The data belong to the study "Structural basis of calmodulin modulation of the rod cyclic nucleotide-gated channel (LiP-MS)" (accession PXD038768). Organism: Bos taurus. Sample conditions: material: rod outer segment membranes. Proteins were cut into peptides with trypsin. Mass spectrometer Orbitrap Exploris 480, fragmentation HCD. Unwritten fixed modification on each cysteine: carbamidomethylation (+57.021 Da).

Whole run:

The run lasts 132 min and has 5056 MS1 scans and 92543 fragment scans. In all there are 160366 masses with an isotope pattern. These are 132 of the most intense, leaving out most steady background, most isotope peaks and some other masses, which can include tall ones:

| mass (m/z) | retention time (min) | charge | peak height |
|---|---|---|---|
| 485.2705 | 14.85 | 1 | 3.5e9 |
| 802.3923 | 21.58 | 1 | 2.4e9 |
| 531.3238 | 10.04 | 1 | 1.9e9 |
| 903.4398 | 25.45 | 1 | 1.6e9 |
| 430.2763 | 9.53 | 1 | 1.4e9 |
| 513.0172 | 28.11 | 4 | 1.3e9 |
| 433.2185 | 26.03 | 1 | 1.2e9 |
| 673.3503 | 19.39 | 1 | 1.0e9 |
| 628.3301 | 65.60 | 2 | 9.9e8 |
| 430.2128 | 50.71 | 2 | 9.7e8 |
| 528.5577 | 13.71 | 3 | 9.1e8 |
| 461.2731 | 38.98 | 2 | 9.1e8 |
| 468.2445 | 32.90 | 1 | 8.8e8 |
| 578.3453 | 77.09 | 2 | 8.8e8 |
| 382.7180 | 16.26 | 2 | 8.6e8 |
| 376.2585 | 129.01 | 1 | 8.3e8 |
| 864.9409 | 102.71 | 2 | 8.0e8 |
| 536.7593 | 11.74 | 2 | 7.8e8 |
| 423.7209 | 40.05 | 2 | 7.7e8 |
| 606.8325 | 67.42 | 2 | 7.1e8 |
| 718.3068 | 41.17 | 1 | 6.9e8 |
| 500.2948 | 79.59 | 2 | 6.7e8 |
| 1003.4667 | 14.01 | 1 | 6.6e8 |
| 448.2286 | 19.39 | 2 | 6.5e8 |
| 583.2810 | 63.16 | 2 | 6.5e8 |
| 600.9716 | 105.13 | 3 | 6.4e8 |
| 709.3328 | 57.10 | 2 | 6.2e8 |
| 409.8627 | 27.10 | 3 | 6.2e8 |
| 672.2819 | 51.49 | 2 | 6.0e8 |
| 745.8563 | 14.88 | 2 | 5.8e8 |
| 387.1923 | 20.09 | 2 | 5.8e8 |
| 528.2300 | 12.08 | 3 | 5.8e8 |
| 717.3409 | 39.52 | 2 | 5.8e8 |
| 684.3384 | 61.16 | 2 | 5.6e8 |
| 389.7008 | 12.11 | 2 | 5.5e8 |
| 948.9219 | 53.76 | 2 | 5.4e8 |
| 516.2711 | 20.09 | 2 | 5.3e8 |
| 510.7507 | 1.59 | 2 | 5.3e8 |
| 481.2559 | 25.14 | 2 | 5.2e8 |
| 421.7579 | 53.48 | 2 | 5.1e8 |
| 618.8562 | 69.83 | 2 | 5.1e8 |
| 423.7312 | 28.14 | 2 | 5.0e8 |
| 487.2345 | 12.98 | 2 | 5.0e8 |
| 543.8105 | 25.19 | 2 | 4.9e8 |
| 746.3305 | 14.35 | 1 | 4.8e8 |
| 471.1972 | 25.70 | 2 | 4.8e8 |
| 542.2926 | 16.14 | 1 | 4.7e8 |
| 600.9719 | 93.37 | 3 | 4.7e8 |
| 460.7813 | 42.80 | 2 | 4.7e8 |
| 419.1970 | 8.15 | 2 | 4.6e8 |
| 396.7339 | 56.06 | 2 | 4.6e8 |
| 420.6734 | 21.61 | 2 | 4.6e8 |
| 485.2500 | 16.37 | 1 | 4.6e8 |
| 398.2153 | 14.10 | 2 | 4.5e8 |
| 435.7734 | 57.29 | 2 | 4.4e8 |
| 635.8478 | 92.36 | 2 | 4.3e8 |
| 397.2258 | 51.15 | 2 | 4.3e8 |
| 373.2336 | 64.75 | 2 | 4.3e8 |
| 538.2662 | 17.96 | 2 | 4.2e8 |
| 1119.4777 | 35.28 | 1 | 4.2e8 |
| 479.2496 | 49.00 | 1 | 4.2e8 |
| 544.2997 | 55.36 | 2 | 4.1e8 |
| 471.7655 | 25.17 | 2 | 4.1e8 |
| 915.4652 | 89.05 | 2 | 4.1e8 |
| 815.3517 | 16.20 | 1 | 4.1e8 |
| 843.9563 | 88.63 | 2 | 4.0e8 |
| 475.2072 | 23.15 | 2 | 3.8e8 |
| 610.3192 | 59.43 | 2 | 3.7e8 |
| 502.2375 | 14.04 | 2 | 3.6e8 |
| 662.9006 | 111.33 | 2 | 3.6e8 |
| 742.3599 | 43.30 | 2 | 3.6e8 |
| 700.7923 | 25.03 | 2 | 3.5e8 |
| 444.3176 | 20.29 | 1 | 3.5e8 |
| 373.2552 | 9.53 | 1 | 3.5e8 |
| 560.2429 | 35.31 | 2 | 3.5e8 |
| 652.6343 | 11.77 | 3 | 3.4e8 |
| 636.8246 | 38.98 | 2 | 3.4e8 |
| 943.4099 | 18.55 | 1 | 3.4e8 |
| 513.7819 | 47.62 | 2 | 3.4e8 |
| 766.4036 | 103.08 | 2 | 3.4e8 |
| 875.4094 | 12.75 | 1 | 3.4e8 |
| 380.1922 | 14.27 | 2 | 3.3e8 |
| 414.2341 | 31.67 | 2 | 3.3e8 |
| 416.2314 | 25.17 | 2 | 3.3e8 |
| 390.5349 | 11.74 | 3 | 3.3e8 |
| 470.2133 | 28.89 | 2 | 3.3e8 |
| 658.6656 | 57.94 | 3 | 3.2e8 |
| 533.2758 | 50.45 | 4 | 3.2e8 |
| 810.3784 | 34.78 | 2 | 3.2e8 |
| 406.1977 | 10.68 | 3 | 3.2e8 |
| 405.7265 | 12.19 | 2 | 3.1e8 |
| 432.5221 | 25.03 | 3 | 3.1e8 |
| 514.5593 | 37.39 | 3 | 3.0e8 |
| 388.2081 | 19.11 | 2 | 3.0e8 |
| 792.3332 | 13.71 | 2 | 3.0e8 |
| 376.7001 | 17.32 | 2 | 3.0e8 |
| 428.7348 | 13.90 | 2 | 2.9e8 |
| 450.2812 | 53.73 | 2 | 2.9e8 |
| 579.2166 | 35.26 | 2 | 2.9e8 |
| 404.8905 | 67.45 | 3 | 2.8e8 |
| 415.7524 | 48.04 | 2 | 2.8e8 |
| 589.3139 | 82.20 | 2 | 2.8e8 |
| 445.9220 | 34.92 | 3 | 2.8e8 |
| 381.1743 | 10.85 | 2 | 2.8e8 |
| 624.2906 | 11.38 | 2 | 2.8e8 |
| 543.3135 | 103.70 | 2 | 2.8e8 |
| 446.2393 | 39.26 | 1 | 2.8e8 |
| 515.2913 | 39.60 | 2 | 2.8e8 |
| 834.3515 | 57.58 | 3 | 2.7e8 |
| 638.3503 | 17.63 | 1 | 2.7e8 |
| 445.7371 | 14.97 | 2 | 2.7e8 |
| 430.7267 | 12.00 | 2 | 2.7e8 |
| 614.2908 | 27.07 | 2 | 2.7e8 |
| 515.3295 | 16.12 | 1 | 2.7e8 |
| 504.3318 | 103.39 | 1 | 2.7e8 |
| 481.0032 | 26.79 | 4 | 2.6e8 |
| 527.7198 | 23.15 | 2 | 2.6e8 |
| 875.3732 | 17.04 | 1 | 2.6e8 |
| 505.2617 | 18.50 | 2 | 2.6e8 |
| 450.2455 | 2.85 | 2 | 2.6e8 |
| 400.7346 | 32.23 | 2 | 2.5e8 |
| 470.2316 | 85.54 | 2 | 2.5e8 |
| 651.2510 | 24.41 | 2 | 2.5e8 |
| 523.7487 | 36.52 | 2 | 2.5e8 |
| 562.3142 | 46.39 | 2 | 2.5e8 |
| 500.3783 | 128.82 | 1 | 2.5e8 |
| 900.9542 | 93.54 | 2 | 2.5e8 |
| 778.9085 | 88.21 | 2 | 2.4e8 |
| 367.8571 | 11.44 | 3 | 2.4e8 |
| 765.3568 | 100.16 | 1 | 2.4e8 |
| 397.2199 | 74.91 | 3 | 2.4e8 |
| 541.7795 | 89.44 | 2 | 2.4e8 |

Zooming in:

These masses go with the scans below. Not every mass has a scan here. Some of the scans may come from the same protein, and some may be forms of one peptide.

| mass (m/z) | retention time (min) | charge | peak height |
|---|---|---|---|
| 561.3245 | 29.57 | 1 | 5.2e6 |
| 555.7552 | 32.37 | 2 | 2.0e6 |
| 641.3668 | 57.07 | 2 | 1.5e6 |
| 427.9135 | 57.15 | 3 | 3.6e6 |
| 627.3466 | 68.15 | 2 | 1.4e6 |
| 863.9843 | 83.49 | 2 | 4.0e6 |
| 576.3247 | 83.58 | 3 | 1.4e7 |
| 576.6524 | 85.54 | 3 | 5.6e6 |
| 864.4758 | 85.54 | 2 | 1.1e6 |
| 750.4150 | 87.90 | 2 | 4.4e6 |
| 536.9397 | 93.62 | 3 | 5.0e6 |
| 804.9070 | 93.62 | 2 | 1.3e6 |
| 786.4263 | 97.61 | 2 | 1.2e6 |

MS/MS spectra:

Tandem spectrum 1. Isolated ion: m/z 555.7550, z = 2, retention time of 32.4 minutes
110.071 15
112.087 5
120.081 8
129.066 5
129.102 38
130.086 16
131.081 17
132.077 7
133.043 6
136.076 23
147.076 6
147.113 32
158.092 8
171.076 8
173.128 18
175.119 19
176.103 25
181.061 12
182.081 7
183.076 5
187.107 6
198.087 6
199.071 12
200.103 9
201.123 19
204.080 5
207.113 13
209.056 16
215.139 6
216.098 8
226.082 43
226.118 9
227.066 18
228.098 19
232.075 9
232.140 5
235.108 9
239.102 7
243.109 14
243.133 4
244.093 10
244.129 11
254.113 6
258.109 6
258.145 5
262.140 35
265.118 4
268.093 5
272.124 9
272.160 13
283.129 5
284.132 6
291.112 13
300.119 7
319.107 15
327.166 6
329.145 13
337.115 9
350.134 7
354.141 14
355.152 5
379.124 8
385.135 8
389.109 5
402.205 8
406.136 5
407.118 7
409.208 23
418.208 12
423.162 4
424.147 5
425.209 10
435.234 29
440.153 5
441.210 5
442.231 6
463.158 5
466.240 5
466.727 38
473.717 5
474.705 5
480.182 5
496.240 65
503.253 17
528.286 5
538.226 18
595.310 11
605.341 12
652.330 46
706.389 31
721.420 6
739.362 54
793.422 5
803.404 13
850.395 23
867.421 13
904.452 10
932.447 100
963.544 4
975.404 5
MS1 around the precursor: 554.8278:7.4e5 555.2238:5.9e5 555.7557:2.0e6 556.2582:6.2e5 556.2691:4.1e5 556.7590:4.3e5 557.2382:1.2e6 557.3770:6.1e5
Assignment: ENQSGVSFDK (prob. 0.99)
From: Sodium/potassium-transporting ATPase subunit alpha-1 (ATP1A1, Q08DA1)
Identified fragments: 120.081 is immonium F, 129.102 is y1-H2O, 130.086 is y1-NH3, 147.113 is y1, 216.098 is a2, 226.082 is b2-H2O, 227.066 is b2-NH3, 244.093 is b2, 244.129 is y2-H2O, 262.140 is y2, 350.134 is int. SFD, 354.141 is b3-H2O, 409.208 is y3, 425.209 is y8-H2O²⁺, 496.240 is y4, 595.310 is y5, 652.330 is y6, 739.362 is y7, 850.395 is y8-NH3, 867.421 is y8

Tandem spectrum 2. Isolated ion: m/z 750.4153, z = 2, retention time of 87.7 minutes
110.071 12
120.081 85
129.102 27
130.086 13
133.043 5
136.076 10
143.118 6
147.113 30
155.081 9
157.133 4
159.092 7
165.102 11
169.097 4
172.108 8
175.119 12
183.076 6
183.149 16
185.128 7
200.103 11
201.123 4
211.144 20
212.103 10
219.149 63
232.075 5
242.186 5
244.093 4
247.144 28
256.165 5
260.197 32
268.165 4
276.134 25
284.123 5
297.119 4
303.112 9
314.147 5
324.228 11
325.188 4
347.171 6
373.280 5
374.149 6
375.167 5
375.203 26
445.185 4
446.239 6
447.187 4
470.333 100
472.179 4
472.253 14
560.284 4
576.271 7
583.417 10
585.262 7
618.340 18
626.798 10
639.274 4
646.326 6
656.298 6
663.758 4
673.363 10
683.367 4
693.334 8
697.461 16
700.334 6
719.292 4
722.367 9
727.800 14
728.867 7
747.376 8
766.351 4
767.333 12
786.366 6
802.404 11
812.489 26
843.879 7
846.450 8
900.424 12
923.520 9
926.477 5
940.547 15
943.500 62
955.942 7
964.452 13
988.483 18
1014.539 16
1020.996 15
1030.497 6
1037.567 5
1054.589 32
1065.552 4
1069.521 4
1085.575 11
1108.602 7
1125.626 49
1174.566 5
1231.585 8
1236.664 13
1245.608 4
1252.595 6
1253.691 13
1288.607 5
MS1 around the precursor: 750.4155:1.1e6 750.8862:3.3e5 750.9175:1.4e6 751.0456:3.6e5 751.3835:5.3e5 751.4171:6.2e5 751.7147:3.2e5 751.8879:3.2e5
Assignment: VFQANQDNLPILK (prob. 0.99)
From: Sodium/potassium-transporting ATPase subunit alpha-1 (ATP1A1, Q08DA1)
Identified fragments: 120.081 is immonium F, 129.102 is y1-H2O, 130.086 is y1-NH3, 147.113 is y1, 172.108 is int. QA-CO, 183.149 is int. LP-CO, 200.103 is int. QA, 211.144 is int. LP, 219.149 is a2, 242.186 is y2-H2O, 244.093 is int. QD, 247.144 is b2, 260.197 is y2, 276.134 is int. FQ, 314.147 is int. QAN, 324.228 is int. LPI, 325.188 is int. NLP, 347.171 is int. FQA, 373.280 is y3, 375.203 is b3, 446.239 is b4, 470.333 is y4, 472.179 is int. NQDN, 560.284 is b5, 583.417 is y5, 618.340 is y11-H2O²⁺, 697.461 is y6, 812.489 is y7, 923.520 is y8-NH3, 940.547 is y8, 1030.497 is b9, 1037.567 is y9-NH3, 1054.589 is y9, 1108.602 is y10-NH3, 1125.626 is y10, 1236.664 is y11-NH3, 1253.691 is y11

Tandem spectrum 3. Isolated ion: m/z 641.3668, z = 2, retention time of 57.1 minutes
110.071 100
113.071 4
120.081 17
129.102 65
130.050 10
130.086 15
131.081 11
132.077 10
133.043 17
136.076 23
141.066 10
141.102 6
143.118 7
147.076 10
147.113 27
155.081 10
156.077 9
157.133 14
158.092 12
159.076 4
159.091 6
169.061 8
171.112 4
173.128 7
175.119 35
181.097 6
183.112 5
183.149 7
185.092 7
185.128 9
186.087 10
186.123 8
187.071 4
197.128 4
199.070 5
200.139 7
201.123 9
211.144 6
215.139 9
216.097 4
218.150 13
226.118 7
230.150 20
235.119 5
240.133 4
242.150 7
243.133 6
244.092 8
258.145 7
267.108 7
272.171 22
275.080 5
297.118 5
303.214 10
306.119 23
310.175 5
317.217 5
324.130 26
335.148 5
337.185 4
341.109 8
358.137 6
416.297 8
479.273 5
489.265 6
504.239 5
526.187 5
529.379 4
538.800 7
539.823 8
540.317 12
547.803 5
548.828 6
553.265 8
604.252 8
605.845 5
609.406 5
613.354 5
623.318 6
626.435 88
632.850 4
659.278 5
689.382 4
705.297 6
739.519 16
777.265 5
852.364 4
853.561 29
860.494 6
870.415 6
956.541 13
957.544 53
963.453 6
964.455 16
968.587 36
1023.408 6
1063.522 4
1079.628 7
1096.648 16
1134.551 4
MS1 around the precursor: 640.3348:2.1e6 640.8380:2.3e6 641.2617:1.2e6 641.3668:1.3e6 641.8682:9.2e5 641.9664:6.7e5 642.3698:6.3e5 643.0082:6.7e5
Assignment: ANQDNLPILKR (prob. 0.99)
From: Sodium/potassium-transporting ATPase subunit alpha-1 (ATP1A1, Q08DA1)
Identified fragments: 158.092 is a2, 169.061 is b2-NH3, 175.119 is y1, 186.087 is b2, 297.118 is b3-NH3, 303.214 is y2, 358.137 is int. NQD, 416.297 is y3, 526.187 is b5-NH3, 529.379 is y4, 539.823 is y9-H2O²⁺, 540.317 is y9-NH3²⁺, 548.828 is y9²⁺, 605.845 is y10²⁺, 609.406 is y5-NH3, 626.435 is y5, 632.850 is p-NH3²⁺, 739.519 is y6, 853.561 is y7, 968.587 is y8, 1079.628 is y9-NH3, 1096.648 is y9

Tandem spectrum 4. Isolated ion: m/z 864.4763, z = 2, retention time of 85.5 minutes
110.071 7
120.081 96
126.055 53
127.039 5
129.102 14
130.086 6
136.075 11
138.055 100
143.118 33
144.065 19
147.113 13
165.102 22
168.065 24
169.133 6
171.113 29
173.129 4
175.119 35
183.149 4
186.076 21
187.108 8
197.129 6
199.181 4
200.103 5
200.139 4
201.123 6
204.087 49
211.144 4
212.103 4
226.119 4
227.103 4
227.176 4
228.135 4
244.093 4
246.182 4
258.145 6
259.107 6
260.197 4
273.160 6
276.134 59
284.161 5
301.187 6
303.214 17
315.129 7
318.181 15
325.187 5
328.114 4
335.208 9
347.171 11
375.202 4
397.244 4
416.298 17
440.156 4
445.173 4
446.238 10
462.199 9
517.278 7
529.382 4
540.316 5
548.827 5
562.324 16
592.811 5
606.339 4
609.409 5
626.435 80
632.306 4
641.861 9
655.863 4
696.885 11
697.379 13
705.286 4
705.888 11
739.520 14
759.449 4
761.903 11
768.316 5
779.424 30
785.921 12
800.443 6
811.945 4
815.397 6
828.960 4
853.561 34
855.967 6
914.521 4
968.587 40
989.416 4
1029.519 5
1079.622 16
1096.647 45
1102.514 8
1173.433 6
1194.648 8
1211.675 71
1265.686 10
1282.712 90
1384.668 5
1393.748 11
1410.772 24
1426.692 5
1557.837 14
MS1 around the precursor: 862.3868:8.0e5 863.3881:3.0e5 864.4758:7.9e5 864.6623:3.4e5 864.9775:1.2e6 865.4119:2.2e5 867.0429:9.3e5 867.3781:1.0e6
Relative to scan 3, this peptide measures about 446.22 Da heavier. Recurring here: that scan's y3, y4, y5, y6, y7, y8, y9 and y9²⁺. Shifted by that mass, divided by the ion's charge: scan 3's b2 to 632.306 (b6 here), y10²⁺ to 828.960 (y14²⁺ here).
Assignment: AVFQAN(+0.98)QDNLPILKR (prob. 0.99)
From: Sodium/potassium-transporting ATPase subunit alpha-1 (ATP1A1, Q08DA1)
Identified fragments: 120.081 is immonium F, 143.118 is a2, 171.113 is b2, 175.119 is y1, 183.149 is int. LP-CO, 199.181 is int. IL-CO, 200.103 is int. QA, 200.139 is int. NL-CO, 211.144 is int. LP, 227.176 is int. IL, 228.135 is int. NL, 244.093 is int. N(+0.98)Q, 276.134 is int. FQ, 303.214 is y2, 315.129 is int. QAN(+0.98), 318.181 is b3, 325.187 is int. NLP, 347.171 is int. FQA, 375.202 is int. VFQ, 416.298 is y3, 446.238 is b4, 462.199 is int. FQAN(+0.98), 517.278 is b5, 529.382 is y4, 540.316 is y9-NH3²⁺, 548.827 is y9²⁺, 606.339 is y10²⁺, 609.409 is y5-NH3, 626.435 is y5, 632.306 is b6, 641.861 is y11²⁺, 696.885 is y12-H2O²⁺, 697.379 is y12-NH3²⁺, 705.888 is y12²⁺, 739.520 is y6, 779.424 is y13²⁺, 828.960 is y14²⁺, 853.561 is y7, 855.967 is p-NH3²⁺, 968.587 is y8, 1079.622 is y9-NH3, 1096.647 is y9, 1102.514 is b10, 1194.648 is y10-NH3, 1211.675 is y10, 1265.686 is y11-NH3, 1282.712 is y11, 1393.748 is y12-NH3, 1410.772 is y12, 1557.837 is y13

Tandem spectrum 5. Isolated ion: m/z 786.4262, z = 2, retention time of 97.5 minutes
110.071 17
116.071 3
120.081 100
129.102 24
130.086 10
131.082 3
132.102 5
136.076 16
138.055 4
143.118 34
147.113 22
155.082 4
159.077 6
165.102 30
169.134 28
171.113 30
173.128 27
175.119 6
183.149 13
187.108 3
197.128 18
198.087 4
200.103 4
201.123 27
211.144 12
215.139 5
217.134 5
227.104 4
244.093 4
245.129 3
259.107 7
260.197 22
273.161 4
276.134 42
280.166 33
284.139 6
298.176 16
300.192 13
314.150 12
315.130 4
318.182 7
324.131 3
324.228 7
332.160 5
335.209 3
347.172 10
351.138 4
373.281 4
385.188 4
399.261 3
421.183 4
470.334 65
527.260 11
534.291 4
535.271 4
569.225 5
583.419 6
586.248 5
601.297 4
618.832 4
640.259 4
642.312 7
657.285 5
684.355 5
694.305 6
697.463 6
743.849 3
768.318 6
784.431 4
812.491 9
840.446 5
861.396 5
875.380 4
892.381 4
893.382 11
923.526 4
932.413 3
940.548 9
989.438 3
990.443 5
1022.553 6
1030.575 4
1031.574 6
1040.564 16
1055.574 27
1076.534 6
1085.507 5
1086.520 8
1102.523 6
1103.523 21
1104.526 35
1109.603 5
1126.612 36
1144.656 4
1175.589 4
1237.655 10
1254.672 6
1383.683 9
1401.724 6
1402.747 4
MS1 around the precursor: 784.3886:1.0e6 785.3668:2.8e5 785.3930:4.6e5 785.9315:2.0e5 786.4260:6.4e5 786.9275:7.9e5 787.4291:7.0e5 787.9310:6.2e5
Compared with scan 4, the neutral mass is about 156.10 Da lighter. The peaks in common include that scan's b2, b3 and b10. Shifted by that mass: that scan's y2 to 147.113 (y1 here), y3 to 260.197 (y2 here), y4 to 373.281 (y3 here), y5 to 470.334 (y4 here), y6 to 583.419 (y5 here).
Assignment: AVFQAN(+0.98)QDNLPILK (prob. 0.99)
From: Sodium/potassium-transporting ATPase subunit alpha-1 (ATP1A1, Q08DA1)
Identified fragments: 120.081 is immonium F, 129.102 is y1-H2O, 130.086 is y1-NH3, 143.118 is a2, 147.113 is y1, 171.113 is b2, 260.197 is y2, 315.130 is int. QAN(+0.98), 318.182 is b3, 324.228 is int. LPI, 347.172 is int. FQA, 373.281 is y3, 470.334 is y4, 583.419 is y5, 618.832 is y11-H2O²⁺, 697.463 is y6, 812.491 is y7, 923.526 is y8-NH3, 940.548 is y8, 989.438 is b9, 1055.574 is y9, 1102.523 is b10, 1126.612 is y10, 1237.655 is y11-NH3, 1254.672 is y11

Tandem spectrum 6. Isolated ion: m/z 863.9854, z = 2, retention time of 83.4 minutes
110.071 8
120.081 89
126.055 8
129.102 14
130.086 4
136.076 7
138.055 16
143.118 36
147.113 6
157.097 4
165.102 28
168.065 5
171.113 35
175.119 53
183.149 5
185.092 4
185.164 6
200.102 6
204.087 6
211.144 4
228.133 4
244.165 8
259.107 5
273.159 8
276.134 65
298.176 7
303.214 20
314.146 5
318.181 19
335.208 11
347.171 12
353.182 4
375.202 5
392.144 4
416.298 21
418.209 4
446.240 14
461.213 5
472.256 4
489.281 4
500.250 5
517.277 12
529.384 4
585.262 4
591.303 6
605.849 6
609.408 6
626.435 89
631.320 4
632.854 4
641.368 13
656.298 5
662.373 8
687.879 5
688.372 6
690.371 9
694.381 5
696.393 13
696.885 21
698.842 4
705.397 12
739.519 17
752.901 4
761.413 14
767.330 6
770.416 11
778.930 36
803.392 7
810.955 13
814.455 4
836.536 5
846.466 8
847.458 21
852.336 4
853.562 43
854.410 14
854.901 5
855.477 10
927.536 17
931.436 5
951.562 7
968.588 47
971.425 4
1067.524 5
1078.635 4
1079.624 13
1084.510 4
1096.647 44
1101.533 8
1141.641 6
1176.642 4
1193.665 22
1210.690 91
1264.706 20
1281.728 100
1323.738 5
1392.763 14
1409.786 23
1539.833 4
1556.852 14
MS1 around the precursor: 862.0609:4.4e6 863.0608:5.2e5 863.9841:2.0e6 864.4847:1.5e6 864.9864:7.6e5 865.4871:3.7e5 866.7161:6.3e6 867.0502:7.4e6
Relative to scan 4, this peptide measures about 0.98 Da lighter. Shared peaks include that scan's y2, y3, y4, y5, y6, y7, y8 and y9. Shifted by that mass, divided by the ion's charge: that scan's b6 to 631.320, b10 to 1101.533, y10 to 1210.690, y10²⁺ to 605.849, y11 to 1281.728.
Assignment: AVFQANQDNLPILKR (prob. 0.99)
From: Sodium/potassium-transporting ATPase subunit alpha-1 (ATP1A1, Q08DA1)
Identified fragments: 120.081 is immonium F, 143.118 is a2, 171.113 is b2, 175.119 is y1, 183.149 is int. LP-CO, 200.102 is int. QA, 211.144 is int. LP, 228.133 is int. NL, 276.134 is int. FQ, 303.214 is y2, 314.146 is int. QAN, 318.181 is b3, 347.171 is int. FQA, 375.202 is int. VFQ, 416.298 is y3, 446.240 is b4, 461.213 is int. FQAN, 489.281 is a5, 500.250 is b5-NH3, 517.277 is b5, 529.384 is y4, 605.849 is y10²⁺, 609.408 is y5-NH3, 626.435 is y5, 631.320 is b6, 632.854 is y11-NH3²⁺, 641.368 is y11²⁺, 696.393 is y12-H2O²⁺, 696.885 is y12-NH3²⁺, 705.397 is y12²⁺, 739.519 is y6, 770.416 is y13-NH3²⁺, 778.930 is y13²⁺, 836.536 is y7-NH3, 853.562 is y7, 855.477 is p-NH3²⁺, 951.562 is y8-NH3, 968.588 is y8, 971.425 is b9-NH3, 1078.635 is y9-H2O, 1079.624 is y9-NH3, 1084.510 is b10-NH3, 1096.647 is y9, 1101.533 is b10, 1193.665 is y10-NH3, 1210.690 is y10, 1264.706 is y11-NH3, 1281.728 is y11, 1392.763 is y12-NH3, 1409.786 is y12, 1539.833 is y13-NH3, 1556.852 is y13

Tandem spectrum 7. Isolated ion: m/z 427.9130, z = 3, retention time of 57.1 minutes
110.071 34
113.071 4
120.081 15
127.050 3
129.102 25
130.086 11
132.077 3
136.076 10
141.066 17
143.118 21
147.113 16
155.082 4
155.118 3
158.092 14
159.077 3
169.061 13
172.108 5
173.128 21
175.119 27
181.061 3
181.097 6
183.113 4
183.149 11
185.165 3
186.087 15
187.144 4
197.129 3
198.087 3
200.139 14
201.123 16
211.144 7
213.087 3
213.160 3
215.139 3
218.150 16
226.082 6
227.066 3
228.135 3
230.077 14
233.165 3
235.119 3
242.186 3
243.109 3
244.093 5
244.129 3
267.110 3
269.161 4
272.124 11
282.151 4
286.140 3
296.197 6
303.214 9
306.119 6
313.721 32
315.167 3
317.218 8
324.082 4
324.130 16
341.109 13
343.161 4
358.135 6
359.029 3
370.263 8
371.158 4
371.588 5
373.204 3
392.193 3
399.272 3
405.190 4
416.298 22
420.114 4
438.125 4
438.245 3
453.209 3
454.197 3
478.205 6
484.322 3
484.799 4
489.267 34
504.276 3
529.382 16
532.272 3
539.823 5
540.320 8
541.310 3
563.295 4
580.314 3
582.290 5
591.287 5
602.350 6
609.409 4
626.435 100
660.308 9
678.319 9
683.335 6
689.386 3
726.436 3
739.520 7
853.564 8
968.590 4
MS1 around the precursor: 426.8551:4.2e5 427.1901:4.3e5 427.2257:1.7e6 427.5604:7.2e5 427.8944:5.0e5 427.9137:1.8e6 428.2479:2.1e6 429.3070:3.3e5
Same neutral mass as scan 3, in a different charge state and at about the same time. The peaks in common include that scan's y1, y2, y3, y4, y5, y6, y7 and y8.
Assignment: ANQDNLPILKR (prob. 0.99)
From: Sodium/potassium-transporting ATPase subunit alpha-1 (ATP1A1, Q08DA1)
Identified fragments: 158.092 is a2, 169.061 is b2-NH3, 175.119 is y1, 186.087 is b2, 200.139 is y3-NH3²⁺, 303.214 is y2, 313.721 is y5²⁺, 343.161 is int. DNL, 358.135 is int. NQD, 370.263 is y6²⁺, 399.272 is y3-NH3, 416.298 is y3, 484.799 is y8²⁺, 529.382 is y4, 539.823 is y9-H2O²⁺, 609.409 is y5-NH3, 626.435 is y5, 739.520 is y6, 853.564 is y7, 968.590 is y8

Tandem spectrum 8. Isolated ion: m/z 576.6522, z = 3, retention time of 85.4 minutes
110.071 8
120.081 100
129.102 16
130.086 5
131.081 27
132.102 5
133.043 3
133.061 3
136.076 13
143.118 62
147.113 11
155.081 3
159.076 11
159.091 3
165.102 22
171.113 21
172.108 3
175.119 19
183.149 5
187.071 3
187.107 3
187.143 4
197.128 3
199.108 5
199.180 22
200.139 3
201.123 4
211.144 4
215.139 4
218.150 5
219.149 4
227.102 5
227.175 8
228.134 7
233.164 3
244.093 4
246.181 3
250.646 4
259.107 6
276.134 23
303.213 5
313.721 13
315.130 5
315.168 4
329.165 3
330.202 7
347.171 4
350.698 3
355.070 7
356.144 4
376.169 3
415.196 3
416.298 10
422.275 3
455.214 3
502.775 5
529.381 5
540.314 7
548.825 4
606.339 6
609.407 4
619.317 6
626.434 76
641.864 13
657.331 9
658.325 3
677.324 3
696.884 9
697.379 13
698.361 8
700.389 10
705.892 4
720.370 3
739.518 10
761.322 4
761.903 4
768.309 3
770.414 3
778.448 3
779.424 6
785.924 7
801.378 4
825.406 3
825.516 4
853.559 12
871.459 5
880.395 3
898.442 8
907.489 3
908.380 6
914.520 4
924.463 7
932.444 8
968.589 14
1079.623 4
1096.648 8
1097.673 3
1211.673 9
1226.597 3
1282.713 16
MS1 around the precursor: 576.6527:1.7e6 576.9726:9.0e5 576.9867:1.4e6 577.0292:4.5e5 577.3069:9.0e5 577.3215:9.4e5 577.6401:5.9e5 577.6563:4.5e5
Same neutral mass as scan 4, in a different charge state and at about the same time. Recurring here: that scan's y9, y9²⁺, y10, y10²⁺, y11, y11²⁺, y12²⁺ and y13²⁺.
Assignment: AVFQAN(+0.98)QDNLPILKR (prob. 0.99)
From: Sodium/potassium-transporting ATPase subunit alpha-1 (ATP1A1, Q08DA1)
Identified fragments: 120.081 is immonium F, 143.118 is a2, 159.076 is int. AN(+0.98)-CO, 171.113 is b2, 175.119 is y1, 183.149 is int. LP-CO, 187.071 is int. AN(+0.98), 199.180 is int. IL-CO, 200.139 is y3-NH3²⁺, 211.144 is int. LP, 227.175 is int. IL, 228.134 is int. NL, 244.093 is int. N(+0.98)Q, 276.134 is int. FQ, 303.213 is y2, 313.721 is y5²⁺, 315.130 is int. QAN(+0.98), 347.171 is int. FQA, 416.298 is y3, 529.381 is y4, 540.314 is y9-NH3²⁺, 548.825 is y9²⁺, 606.339 is y10²⁺, 609.407 is y5-NH3, 626.434 is y5, 641.864 is y11²⁺, 696.884 is y12-H2O²⁺, 697.379 is y12-NH3²⁺, 705.892 is y12²⁺, 739.518 is y6, 770.414 is y13-H2O²⁺, 779.424 is y13²⁺, 853.559 is y7, 968.589 is y8, 1079.623 is y9-NH3, 1096.648 is y9, 1211.673 is y10, 1282.713 is y11

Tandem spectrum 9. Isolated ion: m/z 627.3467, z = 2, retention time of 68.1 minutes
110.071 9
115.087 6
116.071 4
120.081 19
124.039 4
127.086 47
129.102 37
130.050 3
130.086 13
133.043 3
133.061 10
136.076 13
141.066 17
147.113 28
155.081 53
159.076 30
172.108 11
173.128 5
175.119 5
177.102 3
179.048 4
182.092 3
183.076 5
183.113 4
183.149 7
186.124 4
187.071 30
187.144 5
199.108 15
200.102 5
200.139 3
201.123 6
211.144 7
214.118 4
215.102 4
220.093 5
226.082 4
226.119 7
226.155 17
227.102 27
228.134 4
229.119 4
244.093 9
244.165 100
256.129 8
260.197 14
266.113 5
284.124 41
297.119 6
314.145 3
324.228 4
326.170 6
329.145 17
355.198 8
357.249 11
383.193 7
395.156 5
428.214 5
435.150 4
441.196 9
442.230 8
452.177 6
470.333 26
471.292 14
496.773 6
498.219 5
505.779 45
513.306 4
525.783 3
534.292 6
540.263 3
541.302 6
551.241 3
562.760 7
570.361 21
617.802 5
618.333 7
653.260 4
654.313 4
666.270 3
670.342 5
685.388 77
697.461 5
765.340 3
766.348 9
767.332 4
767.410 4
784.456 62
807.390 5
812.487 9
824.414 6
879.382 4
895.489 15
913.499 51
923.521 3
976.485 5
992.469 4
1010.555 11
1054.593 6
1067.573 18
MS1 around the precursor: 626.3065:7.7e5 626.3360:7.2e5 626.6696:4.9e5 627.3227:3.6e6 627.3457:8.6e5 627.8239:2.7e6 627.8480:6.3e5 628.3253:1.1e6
Relative to scan 2, the neutral mass is about 246.14 Da lighter. Recurring here: scan 2's y1, y2, y4, y6, y7 and y9. Shifted by that mass: scan 2's b4 to 200.102 (b2 here), b5 to 314.145 (b3 here).
Assignment: QANQDNLPILK (prob. 0.90)
From: Sodium/potassium-transporting ATPase subunit alpha-1 (ATP1A1, Q08DA1)
Identified fragments: 129.102 is y1-H2O, 130.086 is y1-NH3, 147.113 is y1, 172.108 is a2, 182.092 is b2-H2O, 183.076 is b2-NH3, 200.102 is b2, 260.197 is y2, 297.119 is b3-NH3, 314.145 is b3, 470.333 is y4, 653.260 is b6-H2O, 697.461 is y6, 766.348 is b7-H2O, 767.332 is b7-NH3, 812.487 is y7, 923.521 is y8-NH3, 976.485 is b9-H2O, 1054.593 is y9

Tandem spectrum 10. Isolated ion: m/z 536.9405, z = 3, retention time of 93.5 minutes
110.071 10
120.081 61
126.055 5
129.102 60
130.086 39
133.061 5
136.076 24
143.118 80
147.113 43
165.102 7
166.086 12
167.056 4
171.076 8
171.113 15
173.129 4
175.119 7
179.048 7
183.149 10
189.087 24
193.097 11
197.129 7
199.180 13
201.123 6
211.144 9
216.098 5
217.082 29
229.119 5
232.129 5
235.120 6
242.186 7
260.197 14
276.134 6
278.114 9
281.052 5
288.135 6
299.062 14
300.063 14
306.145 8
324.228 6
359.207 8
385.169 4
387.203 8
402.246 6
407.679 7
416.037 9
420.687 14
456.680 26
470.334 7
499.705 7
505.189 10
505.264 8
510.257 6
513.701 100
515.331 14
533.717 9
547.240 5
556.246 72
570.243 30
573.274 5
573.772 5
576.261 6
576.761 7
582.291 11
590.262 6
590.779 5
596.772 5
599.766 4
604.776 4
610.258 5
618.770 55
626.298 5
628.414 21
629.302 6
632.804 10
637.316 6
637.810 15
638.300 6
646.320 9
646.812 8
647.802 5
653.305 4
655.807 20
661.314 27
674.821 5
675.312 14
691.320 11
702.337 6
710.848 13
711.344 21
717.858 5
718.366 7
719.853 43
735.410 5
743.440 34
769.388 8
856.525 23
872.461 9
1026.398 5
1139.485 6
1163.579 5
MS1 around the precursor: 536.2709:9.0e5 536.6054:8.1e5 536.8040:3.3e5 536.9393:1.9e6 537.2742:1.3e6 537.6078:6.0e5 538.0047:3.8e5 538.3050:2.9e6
Against scan 5, the neutral mass is about 36.96 Da heavier. Shared peaks include that scan's b2, y1, y2 and y4. Moved by the same mass: that scan's b9 to 1026.398, b10 to 1139.485, y10 to 1163.579.
Assignment: AVFQANQDNLPILK plus a calcium ion in place of two protons (+37.947 Da), site not determined (prob. 0.90)
From: Sodium/potassium-transporting ATPase subunit alpha-1 (ATP1A1, Q08DA1)
Identified fragments: 120.081 is immonium F, 129.102 is y1-H2O, 130.086 is y1-NH3, 143.118 is a2, 147.113 is y1, 171.113 is b2, 242.186 is y2-H2O, 260.197 is y2, 324.228 is int. LPI, 470.334 is y4, 573.772 is y10-NH3²⁺, 582.291 is y10²⁺, 637.316 is y11-H2O²⁺, 637.810 is y11-NH3²⁺, 646.320 is y11²⁺, 710.848 is y12-H2O²⁺, 711.344 is y12-NH3²⁺, 719.853 is y12²⁺, 769.388 is y13²⁺, 1026.398 is b9, 1139.485 is b10, 1163.579 is y10

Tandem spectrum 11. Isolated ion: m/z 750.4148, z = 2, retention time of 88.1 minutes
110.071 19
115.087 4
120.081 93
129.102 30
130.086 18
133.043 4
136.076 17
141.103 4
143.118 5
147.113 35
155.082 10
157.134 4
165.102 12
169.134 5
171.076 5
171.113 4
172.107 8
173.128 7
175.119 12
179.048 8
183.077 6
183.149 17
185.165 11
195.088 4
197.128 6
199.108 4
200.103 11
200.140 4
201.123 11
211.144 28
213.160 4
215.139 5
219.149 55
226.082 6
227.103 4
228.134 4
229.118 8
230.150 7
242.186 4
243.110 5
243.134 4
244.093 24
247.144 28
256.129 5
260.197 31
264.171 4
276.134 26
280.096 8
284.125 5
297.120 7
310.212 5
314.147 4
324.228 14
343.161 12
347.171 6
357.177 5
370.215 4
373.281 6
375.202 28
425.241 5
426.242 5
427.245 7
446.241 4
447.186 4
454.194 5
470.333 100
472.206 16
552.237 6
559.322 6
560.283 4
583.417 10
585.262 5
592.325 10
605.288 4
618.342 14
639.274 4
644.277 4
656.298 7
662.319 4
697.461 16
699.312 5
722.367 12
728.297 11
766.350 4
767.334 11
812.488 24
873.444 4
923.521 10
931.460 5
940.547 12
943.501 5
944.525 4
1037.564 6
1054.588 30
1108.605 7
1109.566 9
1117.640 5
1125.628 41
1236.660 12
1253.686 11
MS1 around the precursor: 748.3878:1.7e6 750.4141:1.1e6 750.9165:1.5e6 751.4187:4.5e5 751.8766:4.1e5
Same precursor as scan 2 and at about the same time. The peaks in common include that scan's y4, y5, y6, y7, y8, y9, y10 and y11.
Assignment: VFQANQDNLPILK (prob. 0.99)
From: Sodium/potassium-transporting ATPase subunit alpha-1 (ATP1A1, Q08DA1)
Identified fragments: 120.081 is immonium F, 129.102 is y1-H2O, 130.086 is y1-NH3, 147.113 is y1, 172.107 is int. QA-CO, 183.149 is int. LP-CO, 200.103 is int. QA, 200.140 is int. NL-CO, 211.144 is int. LP, 219.149 is a2, 228.134 is int. NL, 242.186 is y2-H2O, 243.110 is int. NQ, 244.093 is int. QD, 247.144 is b2, 260.197 is y2, 276.134 is int. FQ, 314.147 is int. QAN, 324.228 is int. LPI, 343.161 is int. DNL, 347.171 is int. FQA, 373.281 is y3, 375.202 is b3, 446.241 is b4, 470.333 is y4, 560.283 is b5, 583.417 is y5, 618.342 is y11-H2O²⁺, 697.461 is y6, 812.488 is y7, 923.521 is y8-NH3, 940.547 is y8, 1037.564 is y9-NH3, 1054.588 is y9, 1108.605 is y10-NH3, 1125.628 is y10, 1236.660 is y11-NH3, 1253.686 is y11

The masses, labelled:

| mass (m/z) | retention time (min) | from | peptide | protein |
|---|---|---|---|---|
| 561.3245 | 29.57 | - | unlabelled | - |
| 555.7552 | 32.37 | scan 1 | ENQSGVSFDK | ATP1A1 |
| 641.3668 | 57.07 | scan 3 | ANQDNLPILKR | ATP1A1 |
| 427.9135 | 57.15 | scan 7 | ANQDNLPILKR | ATP1A1 |
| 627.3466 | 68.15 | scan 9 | QANQDNLPILK | ATP1A1 |
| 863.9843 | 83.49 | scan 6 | AVFQANQDNLPILKR | ATP1A1 |
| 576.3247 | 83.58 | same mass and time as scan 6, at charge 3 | AVFQANQDNLPILKR | ATP1A1 |
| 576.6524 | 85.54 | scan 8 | AVFQAN(+0.98)QDNLPILKR | ATP1A1 |
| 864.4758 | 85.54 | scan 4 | AVFQAN(+0.98)QDNLPILKR | ATP1A1 |
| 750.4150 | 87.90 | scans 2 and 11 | VFQANQDNLPILK | ATP1A1 |
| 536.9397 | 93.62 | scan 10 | AVFQANQDNLPILK, carrying a calcium ion in place of two protons (+37.947 Da) at an undetermined site | ATP1A1 |
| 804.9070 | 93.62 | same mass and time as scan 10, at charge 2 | AVFQANQDNLPILK, carrying a calcium ion in place of two protons (+37.947 Da) at an undetermined site | ATP1A1 |
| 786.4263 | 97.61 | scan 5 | AVFQAN(+0.98)QDNLPILK | ATP1A1 |

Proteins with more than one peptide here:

- Scans 1, 2, 3, 4, 5, 6, 7, 8, 9, 10 and 11: 6 peptides of Sodium/potassium-transporting ATPase subunit alpha-1 (ATP1A1, Q08DA1). These scans cover residues 402-411 and 429-443 of its 1021 residues.